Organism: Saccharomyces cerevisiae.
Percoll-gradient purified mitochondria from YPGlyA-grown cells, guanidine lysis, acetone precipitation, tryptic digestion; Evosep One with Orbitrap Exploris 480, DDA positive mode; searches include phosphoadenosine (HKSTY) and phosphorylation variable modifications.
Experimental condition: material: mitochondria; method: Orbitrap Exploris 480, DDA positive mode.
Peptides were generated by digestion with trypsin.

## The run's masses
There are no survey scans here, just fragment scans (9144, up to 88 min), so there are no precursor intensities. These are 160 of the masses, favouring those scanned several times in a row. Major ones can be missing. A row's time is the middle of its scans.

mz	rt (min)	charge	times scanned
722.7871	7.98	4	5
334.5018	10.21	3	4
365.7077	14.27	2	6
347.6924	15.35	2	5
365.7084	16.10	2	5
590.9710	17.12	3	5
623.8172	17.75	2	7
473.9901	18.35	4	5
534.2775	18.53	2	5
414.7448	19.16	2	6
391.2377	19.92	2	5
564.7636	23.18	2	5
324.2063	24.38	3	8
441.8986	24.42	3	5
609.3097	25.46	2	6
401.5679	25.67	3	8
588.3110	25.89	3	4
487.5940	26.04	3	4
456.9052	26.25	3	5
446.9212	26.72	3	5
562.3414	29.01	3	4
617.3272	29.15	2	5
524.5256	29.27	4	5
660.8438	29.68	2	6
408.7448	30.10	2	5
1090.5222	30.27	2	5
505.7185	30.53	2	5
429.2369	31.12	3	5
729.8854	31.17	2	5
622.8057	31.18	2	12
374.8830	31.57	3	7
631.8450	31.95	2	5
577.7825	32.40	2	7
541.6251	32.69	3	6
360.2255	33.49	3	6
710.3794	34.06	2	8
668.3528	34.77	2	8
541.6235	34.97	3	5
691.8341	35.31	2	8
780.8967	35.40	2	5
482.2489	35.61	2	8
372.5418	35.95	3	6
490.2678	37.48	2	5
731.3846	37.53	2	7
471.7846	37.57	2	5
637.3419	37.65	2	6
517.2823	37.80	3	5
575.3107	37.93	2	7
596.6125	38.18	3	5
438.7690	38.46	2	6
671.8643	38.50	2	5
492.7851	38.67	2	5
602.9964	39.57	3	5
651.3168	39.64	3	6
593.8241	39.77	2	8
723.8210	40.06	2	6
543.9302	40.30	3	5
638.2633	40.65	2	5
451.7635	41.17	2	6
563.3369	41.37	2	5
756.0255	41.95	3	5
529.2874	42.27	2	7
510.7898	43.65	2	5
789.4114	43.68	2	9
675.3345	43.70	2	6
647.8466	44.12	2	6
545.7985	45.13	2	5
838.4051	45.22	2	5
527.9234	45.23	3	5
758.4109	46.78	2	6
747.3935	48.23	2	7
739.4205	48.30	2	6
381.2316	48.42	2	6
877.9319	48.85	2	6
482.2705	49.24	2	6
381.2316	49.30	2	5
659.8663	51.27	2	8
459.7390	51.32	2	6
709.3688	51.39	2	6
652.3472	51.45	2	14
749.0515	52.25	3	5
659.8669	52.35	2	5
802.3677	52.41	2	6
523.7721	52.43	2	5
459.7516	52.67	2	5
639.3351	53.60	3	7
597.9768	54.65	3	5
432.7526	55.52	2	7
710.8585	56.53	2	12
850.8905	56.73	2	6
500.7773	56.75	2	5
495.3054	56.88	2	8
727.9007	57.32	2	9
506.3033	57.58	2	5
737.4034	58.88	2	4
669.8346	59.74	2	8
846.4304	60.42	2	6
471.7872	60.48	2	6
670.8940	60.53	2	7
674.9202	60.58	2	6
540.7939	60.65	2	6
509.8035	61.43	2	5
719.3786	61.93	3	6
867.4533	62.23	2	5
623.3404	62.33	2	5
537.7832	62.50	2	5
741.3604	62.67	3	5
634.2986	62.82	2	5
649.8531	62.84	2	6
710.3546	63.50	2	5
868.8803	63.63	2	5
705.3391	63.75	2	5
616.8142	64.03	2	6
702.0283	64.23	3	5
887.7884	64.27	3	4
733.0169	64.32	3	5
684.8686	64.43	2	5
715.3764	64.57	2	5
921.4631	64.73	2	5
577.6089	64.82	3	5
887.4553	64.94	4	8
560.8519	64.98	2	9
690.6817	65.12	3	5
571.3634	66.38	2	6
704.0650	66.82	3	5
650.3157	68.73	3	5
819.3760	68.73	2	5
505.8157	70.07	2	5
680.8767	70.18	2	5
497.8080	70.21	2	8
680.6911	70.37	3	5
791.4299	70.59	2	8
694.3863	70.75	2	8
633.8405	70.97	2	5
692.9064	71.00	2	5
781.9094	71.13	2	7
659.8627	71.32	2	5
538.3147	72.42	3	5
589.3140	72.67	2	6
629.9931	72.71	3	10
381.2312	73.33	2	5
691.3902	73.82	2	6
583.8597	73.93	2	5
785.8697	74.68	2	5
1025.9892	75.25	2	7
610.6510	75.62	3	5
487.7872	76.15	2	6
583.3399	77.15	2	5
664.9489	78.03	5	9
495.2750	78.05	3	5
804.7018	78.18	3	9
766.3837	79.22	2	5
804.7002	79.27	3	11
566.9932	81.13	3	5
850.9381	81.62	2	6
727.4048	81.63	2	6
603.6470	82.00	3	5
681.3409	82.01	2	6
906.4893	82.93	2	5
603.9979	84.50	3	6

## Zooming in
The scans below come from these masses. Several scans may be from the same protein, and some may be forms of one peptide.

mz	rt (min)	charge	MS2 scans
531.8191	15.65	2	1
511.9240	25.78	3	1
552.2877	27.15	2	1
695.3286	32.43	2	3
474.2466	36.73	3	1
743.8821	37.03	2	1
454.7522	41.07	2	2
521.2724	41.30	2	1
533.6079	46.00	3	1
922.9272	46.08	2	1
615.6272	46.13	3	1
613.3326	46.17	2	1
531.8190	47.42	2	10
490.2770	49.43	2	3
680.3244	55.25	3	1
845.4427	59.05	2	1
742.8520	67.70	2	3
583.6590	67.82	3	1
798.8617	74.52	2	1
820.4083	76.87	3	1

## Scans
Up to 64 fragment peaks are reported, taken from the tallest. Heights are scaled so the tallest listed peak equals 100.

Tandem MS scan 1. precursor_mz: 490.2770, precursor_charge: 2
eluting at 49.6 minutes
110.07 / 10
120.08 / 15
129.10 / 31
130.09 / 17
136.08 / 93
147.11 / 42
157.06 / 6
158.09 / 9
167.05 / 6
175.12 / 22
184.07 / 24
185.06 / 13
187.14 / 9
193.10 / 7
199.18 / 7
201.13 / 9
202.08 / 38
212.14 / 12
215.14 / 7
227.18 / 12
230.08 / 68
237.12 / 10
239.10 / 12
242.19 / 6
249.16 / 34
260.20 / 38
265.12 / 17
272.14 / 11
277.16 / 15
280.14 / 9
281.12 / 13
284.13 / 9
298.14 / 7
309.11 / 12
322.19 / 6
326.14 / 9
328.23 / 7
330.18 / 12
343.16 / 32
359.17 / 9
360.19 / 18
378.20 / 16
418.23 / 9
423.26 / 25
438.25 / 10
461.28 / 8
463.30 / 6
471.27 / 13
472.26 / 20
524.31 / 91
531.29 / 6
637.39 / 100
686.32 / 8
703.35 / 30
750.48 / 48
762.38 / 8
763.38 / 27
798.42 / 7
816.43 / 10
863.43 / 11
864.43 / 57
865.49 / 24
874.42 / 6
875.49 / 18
Matched peaks:
| m/z | ion |
|---|---|
| 147.11 | y1 |
| 260.20 | y2 |
| 423.26 | y3 |
| 524.31 | y4 |
| 637.39 | y5 |
| 750.48 | y6 |
| 230.08 | b2 |
| 343.16 | b3 |
| 129.10 | y1-H2O |
| 130.09 | y1-NH3 |
| 242.19 | y2-H2O |
| 326.14 | b3-NH3 |
| 202.08 | a2 |
| 187.14 | internal IT-CO |
| 199.18 | internal LI-CO |
| 215.14 | internal IT |
| 227.18 | internal LI |
| 237.12 | internal TY-CO |
| 249.16 | internal YL-CO |
| 265.12 | internal TY |
| 277.16 | internal YL |
| 328.23 | internal LIT |
| 360.19 | internal ITY-H2O |
| 378.20 | internal ITY |
| 136.08 | immonium Y |
Sequence: NDLITYLK (99%)
Protein: Cytochrome c isoform 1 (CYC1, P00044)

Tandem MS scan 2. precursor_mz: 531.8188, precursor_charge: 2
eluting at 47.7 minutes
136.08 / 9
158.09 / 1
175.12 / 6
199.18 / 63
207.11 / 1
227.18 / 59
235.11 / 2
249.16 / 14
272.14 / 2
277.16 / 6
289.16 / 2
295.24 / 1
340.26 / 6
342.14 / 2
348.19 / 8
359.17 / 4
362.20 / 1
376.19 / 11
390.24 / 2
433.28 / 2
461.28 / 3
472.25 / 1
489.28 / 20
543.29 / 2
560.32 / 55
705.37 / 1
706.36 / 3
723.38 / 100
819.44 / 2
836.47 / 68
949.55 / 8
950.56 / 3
Matched peaks: no assignments
Sequence: no peptide assigned

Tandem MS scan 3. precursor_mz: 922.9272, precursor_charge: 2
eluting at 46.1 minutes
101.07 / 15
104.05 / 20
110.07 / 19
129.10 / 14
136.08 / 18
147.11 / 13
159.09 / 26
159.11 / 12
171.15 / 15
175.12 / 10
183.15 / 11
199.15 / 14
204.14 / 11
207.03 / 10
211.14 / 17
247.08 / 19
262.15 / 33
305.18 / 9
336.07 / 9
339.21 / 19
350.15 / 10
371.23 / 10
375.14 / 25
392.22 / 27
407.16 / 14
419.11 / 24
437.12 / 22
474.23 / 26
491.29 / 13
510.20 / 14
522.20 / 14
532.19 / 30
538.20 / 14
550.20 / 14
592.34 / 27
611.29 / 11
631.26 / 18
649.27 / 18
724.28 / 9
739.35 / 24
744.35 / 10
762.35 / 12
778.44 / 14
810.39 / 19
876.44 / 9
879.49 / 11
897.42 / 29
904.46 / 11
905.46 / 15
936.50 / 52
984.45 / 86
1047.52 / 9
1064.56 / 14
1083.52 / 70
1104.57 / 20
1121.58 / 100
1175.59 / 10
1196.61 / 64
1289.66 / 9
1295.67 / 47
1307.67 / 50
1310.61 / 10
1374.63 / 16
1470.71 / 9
Matched peaks:
| m/z | ion |
|---|---|
| 175.12 | y1 |
| 262.15 | y2 |
| 474.23 | y4 |
| 611.29 | y5 |
| 739.35 | y7 |
| 810.39 | y8 |
| 897.42 | y9 |
| 984.45 | y10 |
| 1083.52 | y11 |
| 1196.61 | y12 |
| 1295.67 | y13 |
| 207.03 | b2 |
| 336.07 | b3 |
| 437.12 | b4 |
| 550.20 | b5 |
| 649.27 | b6 |
| 762.35 | b7 |
| 419.11 | b4-H2O |
| 532.19 | b5-H2O |
| 631.26 | b6-H2O |
| 744.35 | b7-H2O |
| 110.07 | immonium H |
Sequence: GC(+45.99)ETIVLVSSAGAHPDSR (90%)
Protein: Protein FMP52, mitochondrial (FMP52, P40008)

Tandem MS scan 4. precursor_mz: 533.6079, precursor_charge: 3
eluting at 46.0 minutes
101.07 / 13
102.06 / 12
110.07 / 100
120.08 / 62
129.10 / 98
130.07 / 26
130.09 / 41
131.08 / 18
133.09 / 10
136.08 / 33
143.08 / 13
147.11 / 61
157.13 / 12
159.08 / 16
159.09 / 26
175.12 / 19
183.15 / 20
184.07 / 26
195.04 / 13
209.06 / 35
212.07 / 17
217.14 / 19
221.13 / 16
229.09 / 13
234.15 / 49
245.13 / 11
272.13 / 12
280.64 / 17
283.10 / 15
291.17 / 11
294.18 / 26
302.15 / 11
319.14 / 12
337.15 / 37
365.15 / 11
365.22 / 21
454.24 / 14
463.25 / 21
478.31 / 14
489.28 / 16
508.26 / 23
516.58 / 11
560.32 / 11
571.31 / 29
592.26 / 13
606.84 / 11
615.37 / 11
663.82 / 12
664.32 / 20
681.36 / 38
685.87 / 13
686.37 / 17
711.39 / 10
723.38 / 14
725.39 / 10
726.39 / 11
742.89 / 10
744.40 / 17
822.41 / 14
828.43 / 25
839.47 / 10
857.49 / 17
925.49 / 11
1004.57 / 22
Matched peaks:
| m/z | ion |
|---|---|
| 147.11 | y1 |
| 294.18 | y2 |
| 365.22 | y3 |
| 478.31 | y4 |
| 615.37 | y5 |
| 744.40 | y6 |
| 857.49 | y7 |
| 1004.57 | y8 |
| 571.31 | y9++ |
| 606.84 | y10++ |
| 685.87 | y12++ |
| 742.89 | y13++ |
| 229.09 | b2 |
| 129.10 | y1-H2O |
| 130.09 | y1-NH3 |
| 726.39 | y6-H2O |
| 839.47 | y7-H2O |
| 212.07 | b2-NH3 |
| 102.06 | immonium E |
| 110.07 | immonium H |
| 120.08 | immonium F |
| 686.37 | y12++ 13C |
Sequence: NNGTAHFLEHLAFK (99%)
Protein: Mitochondrial-processing peptidase subunit beta (MAS1, P10507)

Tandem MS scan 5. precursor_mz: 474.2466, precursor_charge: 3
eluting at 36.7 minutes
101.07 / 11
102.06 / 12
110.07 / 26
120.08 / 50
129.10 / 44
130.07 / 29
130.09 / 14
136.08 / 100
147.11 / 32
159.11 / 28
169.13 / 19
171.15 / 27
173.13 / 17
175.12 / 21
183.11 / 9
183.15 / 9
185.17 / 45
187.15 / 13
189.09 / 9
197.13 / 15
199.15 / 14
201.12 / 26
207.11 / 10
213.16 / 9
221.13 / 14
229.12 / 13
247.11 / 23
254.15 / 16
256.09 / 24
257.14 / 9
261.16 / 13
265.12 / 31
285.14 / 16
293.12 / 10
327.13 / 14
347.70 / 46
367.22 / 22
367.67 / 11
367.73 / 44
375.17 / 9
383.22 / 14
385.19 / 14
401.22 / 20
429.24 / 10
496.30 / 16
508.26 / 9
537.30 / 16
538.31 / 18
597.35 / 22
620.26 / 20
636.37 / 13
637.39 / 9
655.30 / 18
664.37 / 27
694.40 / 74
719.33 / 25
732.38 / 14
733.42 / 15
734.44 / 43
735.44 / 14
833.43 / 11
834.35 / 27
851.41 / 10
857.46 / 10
Matched peaks:
| m/z | ion |
|---|---|
| 175.12 | y1 |
| 383.22 | y3 |
| 496.30 | y4 |
| 597.35 | y5 |
| 694.40 | y6 |
| 347.70 | y6++ |
| 857.46 | y7 |
| 429.24 | y7++ |
| 293.12 | b2 |
| 102.06 | a1 |
| 265.12 | a2 |
| 110.07 | immonium H |
| 136.08 | immonium Y |
Sequence: EYLSAYPTLAHR (99%)
Protein: Serine/threonine-protein phosphatase PP-Z2 (PPZ2, P33329)

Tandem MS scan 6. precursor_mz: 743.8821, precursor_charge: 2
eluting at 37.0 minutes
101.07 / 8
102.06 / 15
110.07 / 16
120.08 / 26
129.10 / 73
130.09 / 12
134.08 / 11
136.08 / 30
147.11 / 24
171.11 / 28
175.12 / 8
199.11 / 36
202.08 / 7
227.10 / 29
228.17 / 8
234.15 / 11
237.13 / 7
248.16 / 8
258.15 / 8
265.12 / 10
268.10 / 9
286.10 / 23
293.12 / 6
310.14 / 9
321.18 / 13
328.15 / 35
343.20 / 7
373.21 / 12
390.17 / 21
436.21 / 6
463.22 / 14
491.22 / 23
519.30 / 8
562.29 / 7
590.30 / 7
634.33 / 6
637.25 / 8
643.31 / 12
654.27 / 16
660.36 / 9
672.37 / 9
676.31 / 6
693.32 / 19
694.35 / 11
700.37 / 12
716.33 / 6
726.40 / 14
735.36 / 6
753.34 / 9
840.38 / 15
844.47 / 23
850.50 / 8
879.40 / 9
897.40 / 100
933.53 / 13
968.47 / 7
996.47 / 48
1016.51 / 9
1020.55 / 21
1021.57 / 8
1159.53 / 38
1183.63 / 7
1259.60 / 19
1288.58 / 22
Matched peaks:
| m/z | ion |
|---|---|
| 147.11 | y1 |
| 519.30 | y4 |
| 634.33 | y5 |
| 844.47 | y7 |
| 1016.51 | y9 |
| 1259.60 | y11 |
| 694.35 | y12++ |
| 228.17 | b2 |
| 343.20 | b3 |
| 643.31 | b6 |
| 968.47 | b9 |
| 129.10 | y1-H2O |
| 130.09 | y1-NH3 |
| 258.15 | y2-NH3 |
| 735.36 | precursor-NH3++ |
| 101.07 | immonium Q |
Sequence: VKDQGDPIDMLQK (90%)
Protein: ATP-dependent bile acid permease (YBT1, P32386)

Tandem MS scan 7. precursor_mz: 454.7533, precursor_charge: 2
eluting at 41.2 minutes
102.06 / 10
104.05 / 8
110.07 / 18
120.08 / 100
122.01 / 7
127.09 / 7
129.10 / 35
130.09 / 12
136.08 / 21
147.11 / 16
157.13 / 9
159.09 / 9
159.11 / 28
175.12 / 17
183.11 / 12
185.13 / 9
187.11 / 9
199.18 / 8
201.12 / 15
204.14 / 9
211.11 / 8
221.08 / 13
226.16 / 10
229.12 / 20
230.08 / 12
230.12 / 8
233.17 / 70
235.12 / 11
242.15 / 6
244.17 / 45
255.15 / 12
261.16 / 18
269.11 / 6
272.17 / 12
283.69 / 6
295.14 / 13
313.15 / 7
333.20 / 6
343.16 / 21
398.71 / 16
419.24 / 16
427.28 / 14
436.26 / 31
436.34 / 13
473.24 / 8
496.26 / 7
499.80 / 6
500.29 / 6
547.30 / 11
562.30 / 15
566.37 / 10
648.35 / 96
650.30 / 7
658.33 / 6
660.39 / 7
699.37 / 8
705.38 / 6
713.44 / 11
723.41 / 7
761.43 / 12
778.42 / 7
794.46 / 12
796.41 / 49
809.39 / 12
Matched peaks:
| m/z | ion |
|---|---|
| 175.12 | y1 |
| 272.17 | y2 |
| 419.24 | y3 |
| 547.30 | y4 |
| 648.35 | y5 |
| 761.43 | y6 |
| 261.16 | b2 |
| 255.15 | y2-NH3 |
| 473.24 | b4-NH3 |
| 233.17 | a2 |
| 120.08 | immonium F |
Sequence: FITQFPR (99%)
Protein: tRNA pseudouridine(31) synthase (PUS6, P53294)

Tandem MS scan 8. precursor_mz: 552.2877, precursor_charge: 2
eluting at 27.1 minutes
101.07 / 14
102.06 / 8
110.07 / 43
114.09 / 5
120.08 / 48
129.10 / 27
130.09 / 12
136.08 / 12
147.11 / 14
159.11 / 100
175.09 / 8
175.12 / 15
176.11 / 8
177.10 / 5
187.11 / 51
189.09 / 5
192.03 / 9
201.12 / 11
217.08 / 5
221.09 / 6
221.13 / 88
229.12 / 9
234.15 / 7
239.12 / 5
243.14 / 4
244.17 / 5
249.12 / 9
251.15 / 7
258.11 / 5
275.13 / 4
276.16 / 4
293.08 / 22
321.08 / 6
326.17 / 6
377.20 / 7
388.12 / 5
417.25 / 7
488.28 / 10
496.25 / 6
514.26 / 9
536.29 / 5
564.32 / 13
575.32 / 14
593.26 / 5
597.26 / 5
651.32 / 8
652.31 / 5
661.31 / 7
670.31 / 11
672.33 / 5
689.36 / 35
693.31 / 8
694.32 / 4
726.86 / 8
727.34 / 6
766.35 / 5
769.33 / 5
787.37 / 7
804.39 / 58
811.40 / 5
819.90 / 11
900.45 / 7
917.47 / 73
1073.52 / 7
Matched peaks:
| m/z | ion |
|---|---|
| 175.12 | y1 |
| 417.25 | y3 |
| 488.28 | y4 |
| 575.32 | y5 |
| 689.36 | y6 |
| 804.39 | y7 |
| 917.47 | y8 |
| 187.11 | b2 |
| 672.33 | y6-NH3 |
| 787.37 | y7-NH3 |
| 900.45 | y8-NH3 |
| 159.11 | a2 |
| 201.12 | internal LD-CO |
| 229.12 | internal LD |
| 102.06 | immonium E |
Sequence: SVLDNSAIER (99%)
Protein: Mitochondrial-processing peptidase subunit beta (MAS1, P10507)

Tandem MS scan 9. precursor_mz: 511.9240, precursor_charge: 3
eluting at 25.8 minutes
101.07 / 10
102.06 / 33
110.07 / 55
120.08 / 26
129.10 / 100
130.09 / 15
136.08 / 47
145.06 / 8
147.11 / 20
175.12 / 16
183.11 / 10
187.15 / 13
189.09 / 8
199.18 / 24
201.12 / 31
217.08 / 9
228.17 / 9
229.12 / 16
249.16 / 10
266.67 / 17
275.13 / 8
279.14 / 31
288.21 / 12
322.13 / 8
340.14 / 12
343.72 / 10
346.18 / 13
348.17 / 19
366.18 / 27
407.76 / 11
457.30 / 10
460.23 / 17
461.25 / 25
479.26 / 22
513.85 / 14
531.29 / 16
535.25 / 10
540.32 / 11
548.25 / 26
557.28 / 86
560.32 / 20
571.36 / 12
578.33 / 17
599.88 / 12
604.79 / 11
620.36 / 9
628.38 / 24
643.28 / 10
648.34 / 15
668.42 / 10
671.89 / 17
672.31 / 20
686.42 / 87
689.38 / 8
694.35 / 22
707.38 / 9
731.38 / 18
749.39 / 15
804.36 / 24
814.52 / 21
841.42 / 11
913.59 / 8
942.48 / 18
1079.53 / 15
Matched peaks:
| m/z | ion |
|---|---|
| 175.12 | y1 |
| 346.18 | y3 |
| 460.23 | y4 |
| 557.28 | y5 |
| 279.14 | y5++ |
| 672.31 | y6 |
| 535.25 | b4 |
| 648.34 | b5 |
| 749.39 | b6 |
| 731.38 | b6-H2O |
| 101.07 | immonium Q |
| 136.08 | immonium Y |
Sequence: KYDQLTIDPNGNR (90%)
Protein: ATP-dependent bile acid permease (YBT1, P32386)

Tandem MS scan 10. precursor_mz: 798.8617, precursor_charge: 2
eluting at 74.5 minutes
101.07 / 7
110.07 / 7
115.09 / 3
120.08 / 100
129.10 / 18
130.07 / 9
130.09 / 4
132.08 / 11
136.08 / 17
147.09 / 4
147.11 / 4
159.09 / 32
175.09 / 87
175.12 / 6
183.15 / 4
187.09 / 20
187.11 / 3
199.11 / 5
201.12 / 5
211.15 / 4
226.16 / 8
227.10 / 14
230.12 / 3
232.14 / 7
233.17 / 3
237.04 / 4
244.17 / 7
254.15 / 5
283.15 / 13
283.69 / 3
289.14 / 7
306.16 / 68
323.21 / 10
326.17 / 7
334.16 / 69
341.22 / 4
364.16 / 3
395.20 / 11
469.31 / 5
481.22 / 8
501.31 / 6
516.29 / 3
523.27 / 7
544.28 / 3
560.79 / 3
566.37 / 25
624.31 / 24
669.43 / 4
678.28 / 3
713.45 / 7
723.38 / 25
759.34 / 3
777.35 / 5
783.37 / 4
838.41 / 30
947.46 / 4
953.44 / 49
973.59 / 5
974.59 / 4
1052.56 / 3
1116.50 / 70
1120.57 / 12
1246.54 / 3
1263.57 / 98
Matched peaks:
| m/z | ion |
|---|---|
| 175.12 | y1 |
| 232.14 | y2 |
| 395.20 | y3 |
| 523.27 | y4 |
| 624.31 | y5 |
| 723.38 | y6 |
| 838.41 | y7 |
| 953.44 | y8 |
| 1116.50 | y9 |
| 1263.57 | y10 |
| 334.16 | b2 |
| 481.22 | b3 |
| 1246.54 | y10-NH3 |
| 306.16 | a2 |
| 201.12 | internal VT |
| 230.12 | internal TQ |
| 101.07 | immonium Q |
| 120.08 | immonium F |
| 136.08 | immonium Y |
| 159.09 | immonium W |
Sequence: FWFYDDVTQYGR (99%)
Protein: ATP-dependent bile acid permease (YBT1, P32386)

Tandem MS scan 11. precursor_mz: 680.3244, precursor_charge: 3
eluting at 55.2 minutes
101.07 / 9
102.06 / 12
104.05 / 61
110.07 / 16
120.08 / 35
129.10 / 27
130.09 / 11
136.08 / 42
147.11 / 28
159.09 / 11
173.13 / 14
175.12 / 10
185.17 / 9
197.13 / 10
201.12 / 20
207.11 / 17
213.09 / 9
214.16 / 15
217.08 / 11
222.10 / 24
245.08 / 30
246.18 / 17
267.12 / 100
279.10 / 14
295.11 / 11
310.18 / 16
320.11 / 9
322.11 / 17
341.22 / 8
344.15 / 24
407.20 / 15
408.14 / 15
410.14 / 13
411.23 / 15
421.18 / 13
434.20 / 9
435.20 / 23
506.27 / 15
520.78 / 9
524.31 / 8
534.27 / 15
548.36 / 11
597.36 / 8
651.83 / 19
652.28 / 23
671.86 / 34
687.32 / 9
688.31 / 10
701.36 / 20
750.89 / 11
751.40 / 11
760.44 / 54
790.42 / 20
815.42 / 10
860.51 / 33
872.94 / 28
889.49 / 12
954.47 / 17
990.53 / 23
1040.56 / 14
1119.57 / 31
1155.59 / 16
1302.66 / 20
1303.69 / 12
Matched peaks:
| m/z | ion |
|---|---|
| 147.11 | y1 |
| 310.18 | y2 |
| 411.23 | y3 |
| 524.31 | y4 |
| 790.42 | y6 |
| 1040.56 | y8 |
| 520.78 | y8++ |
| 1155.59 | y9 |
| 1302.66 | y10 |
| 651.83 | y10++ |
| 701.36 | y11++ |
| 750.89 | y12++ |
| 815.42 | y13++ |
| 872.94 | y14++ |
| 954.47 | y15++ |
| 295.11 | b2 |
| 410.14 | b3 |
| 129.10 | y1-H2O |
| 130.09 | y1-NH3 |
| 267.12 | a2 |
| 217.08 | internal DE-CO |
| 245.08 | internal DE |
| 279.10 | internal YD |
| 344.15 | internal DEV |
| 408.14 | internal YDE |
| 102.06 | immonium E |
| 104.05 | immonium M |
| 110.07 | immonium H |
| 120.08 | immonium F |
| 136.08 | immonium Y |
Sequence: MYDEVVFDHLHEITYK (99%)
Protein: Mitochondrial-processing peptidase subunit beta (MAS1, P10507)

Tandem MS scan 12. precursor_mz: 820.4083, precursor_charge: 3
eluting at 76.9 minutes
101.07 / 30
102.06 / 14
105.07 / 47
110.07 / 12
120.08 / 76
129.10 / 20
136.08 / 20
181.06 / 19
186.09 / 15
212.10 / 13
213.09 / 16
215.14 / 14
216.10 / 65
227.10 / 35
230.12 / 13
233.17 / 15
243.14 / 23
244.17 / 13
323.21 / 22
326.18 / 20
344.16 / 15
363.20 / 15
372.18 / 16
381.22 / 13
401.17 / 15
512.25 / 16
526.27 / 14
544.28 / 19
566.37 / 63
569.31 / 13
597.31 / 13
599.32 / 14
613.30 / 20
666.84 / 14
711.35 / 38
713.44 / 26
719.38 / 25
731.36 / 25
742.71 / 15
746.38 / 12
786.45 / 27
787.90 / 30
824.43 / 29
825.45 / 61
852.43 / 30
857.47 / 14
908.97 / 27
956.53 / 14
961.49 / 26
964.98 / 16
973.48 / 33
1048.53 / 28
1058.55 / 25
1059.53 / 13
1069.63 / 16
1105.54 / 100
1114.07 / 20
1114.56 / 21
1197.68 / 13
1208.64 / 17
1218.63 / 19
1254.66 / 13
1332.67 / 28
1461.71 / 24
Matched peaks:
| m/z | ion |
|---|---|
| 363.20 | y3 |
| 526.27 | y4 |
| 597.31 | y5 |
| 711.35 | y6 |
| 824.43 | y7 |
| 961.49 | y8 |
| 1048.53 | y9 |
| 1105.54 | y10 |
| 1218.63 | y11 |
| 1332.67 | y12 |
| 666.84 | y12++ |
| 1461.71 | y13 |
| 731.36 | y13++ |
| 787.90 | y14++ |
| 852.43 | y15++ |
| 908.97 | y16++ |
| 973.48 | y17++ |
| 1058.55 | y19++ |
| 216.10 | b2 |
| 344.16 | b3 |
| 401.17 | b4 |
| 544.28 | y10-H2O++ |
| 964.98 | y17-NH3++ |
| 1114.07 | y20-NH3++ |
| 186.09 | internal QG |
| 215.14 | internal IE-CO |
| 243.14 | internal IE |
| 372.18 | internal ELE |
| 101.07 | immonium Q |
| 102.06 | immonium E |
| 110.07 | immonium H |
| 136.08 | immonium Y |
Sequence: SQQGIELEIENIGSHLNAYTSR (99%)
Protein: Mitochondrial-processing peptidase subunit beta (MAS1, P10507)

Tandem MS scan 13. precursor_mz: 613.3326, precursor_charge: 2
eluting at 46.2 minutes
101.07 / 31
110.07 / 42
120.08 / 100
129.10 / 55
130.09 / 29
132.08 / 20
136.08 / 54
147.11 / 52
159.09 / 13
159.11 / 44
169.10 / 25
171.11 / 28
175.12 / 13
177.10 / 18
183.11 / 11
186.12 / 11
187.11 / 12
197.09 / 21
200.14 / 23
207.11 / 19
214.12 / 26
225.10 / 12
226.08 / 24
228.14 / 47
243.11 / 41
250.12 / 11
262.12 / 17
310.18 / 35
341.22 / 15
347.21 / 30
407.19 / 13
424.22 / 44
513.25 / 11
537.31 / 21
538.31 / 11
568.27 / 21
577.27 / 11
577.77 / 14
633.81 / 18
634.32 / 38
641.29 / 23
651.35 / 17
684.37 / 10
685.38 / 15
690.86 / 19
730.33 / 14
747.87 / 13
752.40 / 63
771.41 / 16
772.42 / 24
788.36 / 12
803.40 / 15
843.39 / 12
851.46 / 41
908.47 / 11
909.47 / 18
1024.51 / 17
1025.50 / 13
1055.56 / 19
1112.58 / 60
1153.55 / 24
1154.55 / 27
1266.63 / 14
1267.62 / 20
Matched peaks:
| m/z | ion |
|---|---|
| 147.11 | y1 |
| 310.18 | y2 |
| 424.22 | y3 |
| 537.31 | y4 |
| 651.35 | y5 |
| 752.40 | y6 |
| 851.46 | y7 |
| 1055.56 | y9 |
| 1112.58 | y10 |
| 171.11 | b2 |
| 228.14 | b3 |
| 129.10 | y1-H2O |
| 130.09 | y1-NH3 |
| 407.19 | y3-NH3 |
| 634.32 | y5-NH3 |
| 200.14 | a3 |
| 262.12 | internal GGF |
| 120.08 | immonium F |
| 136.08 | immonium Y |
Sequence: IGGFVTNLNYK (99%)
Protein: Probable intramembrane protease YKL100C (YKL100C, P34248)

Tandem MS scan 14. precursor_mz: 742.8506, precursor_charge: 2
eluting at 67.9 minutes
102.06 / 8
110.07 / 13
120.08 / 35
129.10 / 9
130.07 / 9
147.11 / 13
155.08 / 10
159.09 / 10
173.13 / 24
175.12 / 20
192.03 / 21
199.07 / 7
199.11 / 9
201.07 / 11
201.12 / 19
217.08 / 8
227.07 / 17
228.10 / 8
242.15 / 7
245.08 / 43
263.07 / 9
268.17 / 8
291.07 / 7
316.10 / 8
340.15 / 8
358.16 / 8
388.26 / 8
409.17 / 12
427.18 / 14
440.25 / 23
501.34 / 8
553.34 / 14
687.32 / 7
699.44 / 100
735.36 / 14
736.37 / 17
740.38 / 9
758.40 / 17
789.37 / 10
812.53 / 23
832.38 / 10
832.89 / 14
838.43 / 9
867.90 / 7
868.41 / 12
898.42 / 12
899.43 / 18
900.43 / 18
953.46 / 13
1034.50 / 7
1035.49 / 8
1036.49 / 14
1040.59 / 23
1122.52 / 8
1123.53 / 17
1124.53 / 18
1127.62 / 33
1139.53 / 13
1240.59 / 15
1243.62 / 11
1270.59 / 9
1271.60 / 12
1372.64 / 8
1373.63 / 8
Matched peaks:
| m/z | ion |
|---|---|
| 175.12 | y1 |
| 838.43 | y6 |
| 953.46 | y7 |
| 1139.53 | y8 |
| 1240.59 | y9 |
| 1122.52 | y8-NH3 |
| 120.08 | immonium F |
| 159.09 | immonium W |
Sequence: FPTWDQLQYMR (90%)
Protein: Putative redox protein FMP46, mitochondrial (FMP46, P36141)

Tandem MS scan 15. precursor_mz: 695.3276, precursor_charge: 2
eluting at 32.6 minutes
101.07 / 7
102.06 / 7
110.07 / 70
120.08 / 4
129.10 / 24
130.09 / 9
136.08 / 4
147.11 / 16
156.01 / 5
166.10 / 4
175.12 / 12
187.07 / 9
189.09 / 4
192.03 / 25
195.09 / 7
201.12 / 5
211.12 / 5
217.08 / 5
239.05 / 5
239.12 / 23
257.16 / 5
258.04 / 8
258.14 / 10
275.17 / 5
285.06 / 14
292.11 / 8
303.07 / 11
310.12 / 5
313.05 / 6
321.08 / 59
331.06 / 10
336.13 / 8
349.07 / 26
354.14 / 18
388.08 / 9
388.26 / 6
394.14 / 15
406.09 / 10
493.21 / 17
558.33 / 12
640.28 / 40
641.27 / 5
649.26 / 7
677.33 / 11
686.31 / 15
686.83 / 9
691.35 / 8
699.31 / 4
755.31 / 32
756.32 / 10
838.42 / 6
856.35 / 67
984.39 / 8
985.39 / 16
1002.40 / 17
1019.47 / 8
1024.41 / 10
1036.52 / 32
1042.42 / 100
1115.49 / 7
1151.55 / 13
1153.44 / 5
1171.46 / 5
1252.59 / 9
Matched peaks:
| m/z | ion |
|---|---|
| 147.11 | y1 |
| 275.17 | y2 |
| 388.26 | y3 |
| 691.35 | y6 |
| 838.42 | y7 |
| 1036.52 | y9 |
| 1151.55 | y10 |
| 1252.59 | y11 |
| 239.12 | b2 |
| 354.14 | b3 |
| 699.31 | b6 |
| 1002.40 | b9 |
| 1115.49 | b10 |
| 129.10 | y1-H2O |
| 130.09 | y1-NH3 |
| 257.16 | y2-H2O |
| 258.14 | y2-NH3 |
| 336.13 | b3-H2O |
| 984.39 | b9-H2O |
| 211.12 | a2 |
| 101.07 | immonium Q |
| 110.07 | immonium H |
| 120.08 | immonium F |
Sequence: HTDPTFGMDLQK (99%)
Protein: Putative redox protein FMP46, mitochondrial (FMP46, P36141)

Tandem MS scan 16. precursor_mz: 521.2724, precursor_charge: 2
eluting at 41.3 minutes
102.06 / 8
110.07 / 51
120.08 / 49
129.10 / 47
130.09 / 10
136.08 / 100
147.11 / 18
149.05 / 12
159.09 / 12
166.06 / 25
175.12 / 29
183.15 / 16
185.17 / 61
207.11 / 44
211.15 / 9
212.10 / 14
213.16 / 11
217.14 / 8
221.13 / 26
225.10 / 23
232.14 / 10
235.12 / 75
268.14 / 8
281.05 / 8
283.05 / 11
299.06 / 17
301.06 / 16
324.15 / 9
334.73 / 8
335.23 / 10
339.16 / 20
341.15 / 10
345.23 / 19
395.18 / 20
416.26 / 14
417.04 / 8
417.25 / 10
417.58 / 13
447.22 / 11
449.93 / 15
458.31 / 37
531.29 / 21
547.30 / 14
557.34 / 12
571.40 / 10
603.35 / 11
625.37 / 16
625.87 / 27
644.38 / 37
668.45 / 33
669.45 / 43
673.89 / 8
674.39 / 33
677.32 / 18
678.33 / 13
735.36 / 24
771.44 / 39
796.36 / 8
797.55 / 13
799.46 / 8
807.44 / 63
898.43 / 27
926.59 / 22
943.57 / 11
Matched peaks:
| m/z | ion |
|---|---|
| 175.12 | y1 |
| 416.26 | y3 |
| 531.29 | y4 |
| 644.38 | y5 |
| 807.44 | y6 |
| 207.11 | a2 |
| 136.08 | immonium Y |
Sequence: AYYLDQIR (99%)
Protein: tRNA pseudouridine(31) synthase (PUS6, P53294)

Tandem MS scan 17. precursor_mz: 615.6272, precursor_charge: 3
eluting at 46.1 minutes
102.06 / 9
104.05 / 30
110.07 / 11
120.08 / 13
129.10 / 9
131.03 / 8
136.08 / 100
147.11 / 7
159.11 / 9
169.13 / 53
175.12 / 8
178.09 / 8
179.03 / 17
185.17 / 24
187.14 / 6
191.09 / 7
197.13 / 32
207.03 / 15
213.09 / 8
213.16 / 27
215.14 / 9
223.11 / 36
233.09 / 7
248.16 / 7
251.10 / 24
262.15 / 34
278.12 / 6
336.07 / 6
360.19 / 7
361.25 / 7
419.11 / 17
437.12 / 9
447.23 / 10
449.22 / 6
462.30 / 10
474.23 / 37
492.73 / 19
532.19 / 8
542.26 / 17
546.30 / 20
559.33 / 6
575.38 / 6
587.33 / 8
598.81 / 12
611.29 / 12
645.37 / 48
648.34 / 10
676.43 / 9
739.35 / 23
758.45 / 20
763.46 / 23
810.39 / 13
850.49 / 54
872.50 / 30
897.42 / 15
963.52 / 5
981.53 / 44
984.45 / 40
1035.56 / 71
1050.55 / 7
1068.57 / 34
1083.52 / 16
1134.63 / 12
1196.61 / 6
The same neutral mass as scan 3, in a different charge state and at about the same time. The peaks in common include scan 3's y4, y5, y7, y8, y9, y10, y11 and y12.
Matched peaks:
| m/z | ion |
|---|---|
| 175.12 | y1 |
| 262.15 | y2 |
| 474.23 | y4 |
| 611.29 | y5 |
| 739.35 | y7 |
| 810.39 | y8 |
| 897.42 | y9 |
| 449.22 | y9++ |
| 984.45 | y10 |
| 492.73 | y10++ |
| 1083.52 | y11 |
| 542.26 | y11++ |
| 1196.61 | y12 |
| 598.81 | y12++ |
| 648.34 | y13++ |
| 207.03 | b2 |
| 336.07 | b3 |
| 437.12 | b4 |
| 419.11 | b4-H2O |
| 532.19 | b5-H2O |
| 179.03 | a2 |
| 102.06 | immonium E |
| 110.07 | immonium H |
Sequence: GC(+45.99)ETIVLVSSAGAHPDSR (99%)
Protein: Protein FMP52, mitochondrial (FMP52, P40008)

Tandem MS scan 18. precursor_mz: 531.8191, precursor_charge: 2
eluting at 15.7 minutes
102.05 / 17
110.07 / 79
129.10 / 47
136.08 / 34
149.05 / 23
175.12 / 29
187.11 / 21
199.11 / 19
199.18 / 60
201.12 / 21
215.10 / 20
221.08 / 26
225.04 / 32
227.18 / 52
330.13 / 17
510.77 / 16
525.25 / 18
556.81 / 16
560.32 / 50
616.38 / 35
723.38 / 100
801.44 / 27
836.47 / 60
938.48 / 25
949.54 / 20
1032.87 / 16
Matched peaks: no assignments
Sequence: no reliable match

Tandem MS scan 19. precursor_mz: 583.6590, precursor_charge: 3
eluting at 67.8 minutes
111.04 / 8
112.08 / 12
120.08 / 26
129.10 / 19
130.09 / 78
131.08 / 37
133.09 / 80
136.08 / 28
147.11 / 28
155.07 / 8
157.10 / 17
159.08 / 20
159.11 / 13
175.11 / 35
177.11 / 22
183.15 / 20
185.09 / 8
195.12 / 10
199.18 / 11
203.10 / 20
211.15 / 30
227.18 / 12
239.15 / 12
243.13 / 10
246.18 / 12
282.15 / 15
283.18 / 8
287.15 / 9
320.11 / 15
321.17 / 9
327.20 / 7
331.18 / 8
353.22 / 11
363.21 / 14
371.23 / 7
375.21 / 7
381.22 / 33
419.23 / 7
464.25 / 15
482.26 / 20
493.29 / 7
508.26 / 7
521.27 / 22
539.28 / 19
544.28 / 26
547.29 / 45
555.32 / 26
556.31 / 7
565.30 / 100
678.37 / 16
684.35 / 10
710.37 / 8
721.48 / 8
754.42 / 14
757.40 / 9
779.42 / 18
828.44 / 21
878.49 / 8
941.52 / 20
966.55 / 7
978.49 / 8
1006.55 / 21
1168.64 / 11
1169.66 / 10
Matched peaks:
| m/z | ion |
|---|---|
| 147.11 | y1 |
| 1168.64 | y10 |
| 493.29 | y13+++ |
| 482.26 | b5 |
| 678.37 | b7 |
| 129.10 | y1-H2O |
| 130.09 | y1-NH3 |
| 464.25 | b5-H2O |
Sequence: DGVPLVPDHLMTTIIK (90%)
Protein: tRNA pseudouridine(31) synthase (PUS6, P53294)

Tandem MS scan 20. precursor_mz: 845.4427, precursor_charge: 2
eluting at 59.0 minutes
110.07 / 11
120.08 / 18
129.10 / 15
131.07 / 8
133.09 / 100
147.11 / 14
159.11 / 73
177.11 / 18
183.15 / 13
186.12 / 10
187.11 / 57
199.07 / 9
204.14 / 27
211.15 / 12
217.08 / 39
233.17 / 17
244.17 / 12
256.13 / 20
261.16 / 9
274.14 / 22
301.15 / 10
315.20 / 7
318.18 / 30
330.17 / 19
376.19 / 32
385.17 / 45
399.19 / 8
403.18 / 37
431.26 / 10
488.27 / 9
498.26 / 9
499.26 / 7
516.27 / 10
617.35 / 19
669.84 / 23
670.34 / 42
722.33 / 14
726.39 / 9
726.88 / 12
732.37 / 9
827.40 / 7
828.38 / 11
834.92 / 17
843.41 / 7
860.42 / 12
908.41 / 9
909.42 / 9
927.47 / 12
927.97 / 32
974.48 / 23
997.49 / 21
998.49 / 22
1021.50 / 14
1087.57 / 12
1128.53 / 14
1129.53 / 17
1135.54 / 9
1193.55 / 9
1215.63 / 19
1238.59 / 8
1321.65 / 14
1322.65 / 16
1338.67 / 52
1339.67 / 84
Matched peaks:
| m/z | ion |
|---|---|
| 147.11 | y1 |
| 244.17 | y2 |
| 315.20 | y3 |
| 974.48 | y9 |
| 1087.57 | y10 |
| 1215.63 | y12 |
| 261.16 | b2 |
| 376.19 | b3 |
| 129.10 | y1-H2O |
| 233.17 | a2 |
| 120.08 | immonium F |
Sequence: LFDVGAISEENSLAPK (90%)
Protein: tRNA pseudouridine(27/28) synthase (PUS2, P53167)

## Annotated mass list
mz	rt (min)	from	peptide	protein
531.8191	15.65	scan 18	no label	-
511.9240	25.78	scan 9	KYDQLTIDPNGNR	YBT1
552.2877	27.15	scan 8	SVLDNSAIER	MAS1
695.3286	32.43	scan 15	HTDPTFGMDLQK	FMP46
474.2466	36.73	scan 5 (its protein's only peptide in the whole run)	EYLSAYPTLAHR	PPZ2 (rests on one peptide)
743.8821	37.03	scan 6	VKDQGDPIDMLQK	YBT1
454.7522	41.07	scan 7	FITQFPR	PUS6
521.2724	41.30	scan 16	AYYLDQIR	PUS6
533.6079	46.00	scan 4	NNGTAHFLEHLAFK	MAS1
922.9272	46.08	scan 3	GC(+45.99)ETIVLVSSAGAHPDSR	FMP52
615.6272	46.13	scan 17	GC(+45.99)ETIVLVSSAGAHPDSR	FMP52
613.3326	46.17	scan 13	IGGFVTNLNYK	YKL100C
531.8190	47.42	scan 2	no label	-
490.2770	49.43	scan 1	NDLITYLK	CYC1
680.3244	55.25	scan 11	MYDEVVFDHLHEITYK	MAS1
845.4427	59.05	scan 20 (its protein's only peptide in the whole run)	LFDVGAISEENSLAPK	PUS2 (rests on one peptide)
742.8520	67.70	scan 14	FPTWDQLQYMR	FMP46
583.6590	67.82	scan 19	DGVPLVPDHLMTTIIK	PUS6
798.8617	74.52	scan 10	FWFYDDVTQYGR	YBT1
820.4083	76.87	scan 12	SQQGIELEIENIGSHLNAYTSR	MAS1

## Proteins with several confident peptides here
- Scans 4, 8, 11 and 12: 4 peptides of Mitochondrial-processing peptidase subunit beta (MAS1, P10507). These scans cover residues 65-78, 84-105, 133-142 and 157-172 of its 462 residues.
- Scans 6, 9 and 10: 3 peptides of ATP-dependent bile acid permease (YBT1, P32386). These scans cover residues 14-25, 681-693 and 913-925 of its 1661 residues.
- Scans 7, 16 and 19: 3 peptides of tRNA pseudouridine(31) synthase (PUS6, P53294). These scans cover residues 52-59, 68-83 and 317-323 of its 404 residues.
- Scans 14 and 15: 2 peptides of Putative redox protein FMP46, mitochondrial (FMP46, P36141). These scans cover residues 50-60 and 85-96 of its 133 residues.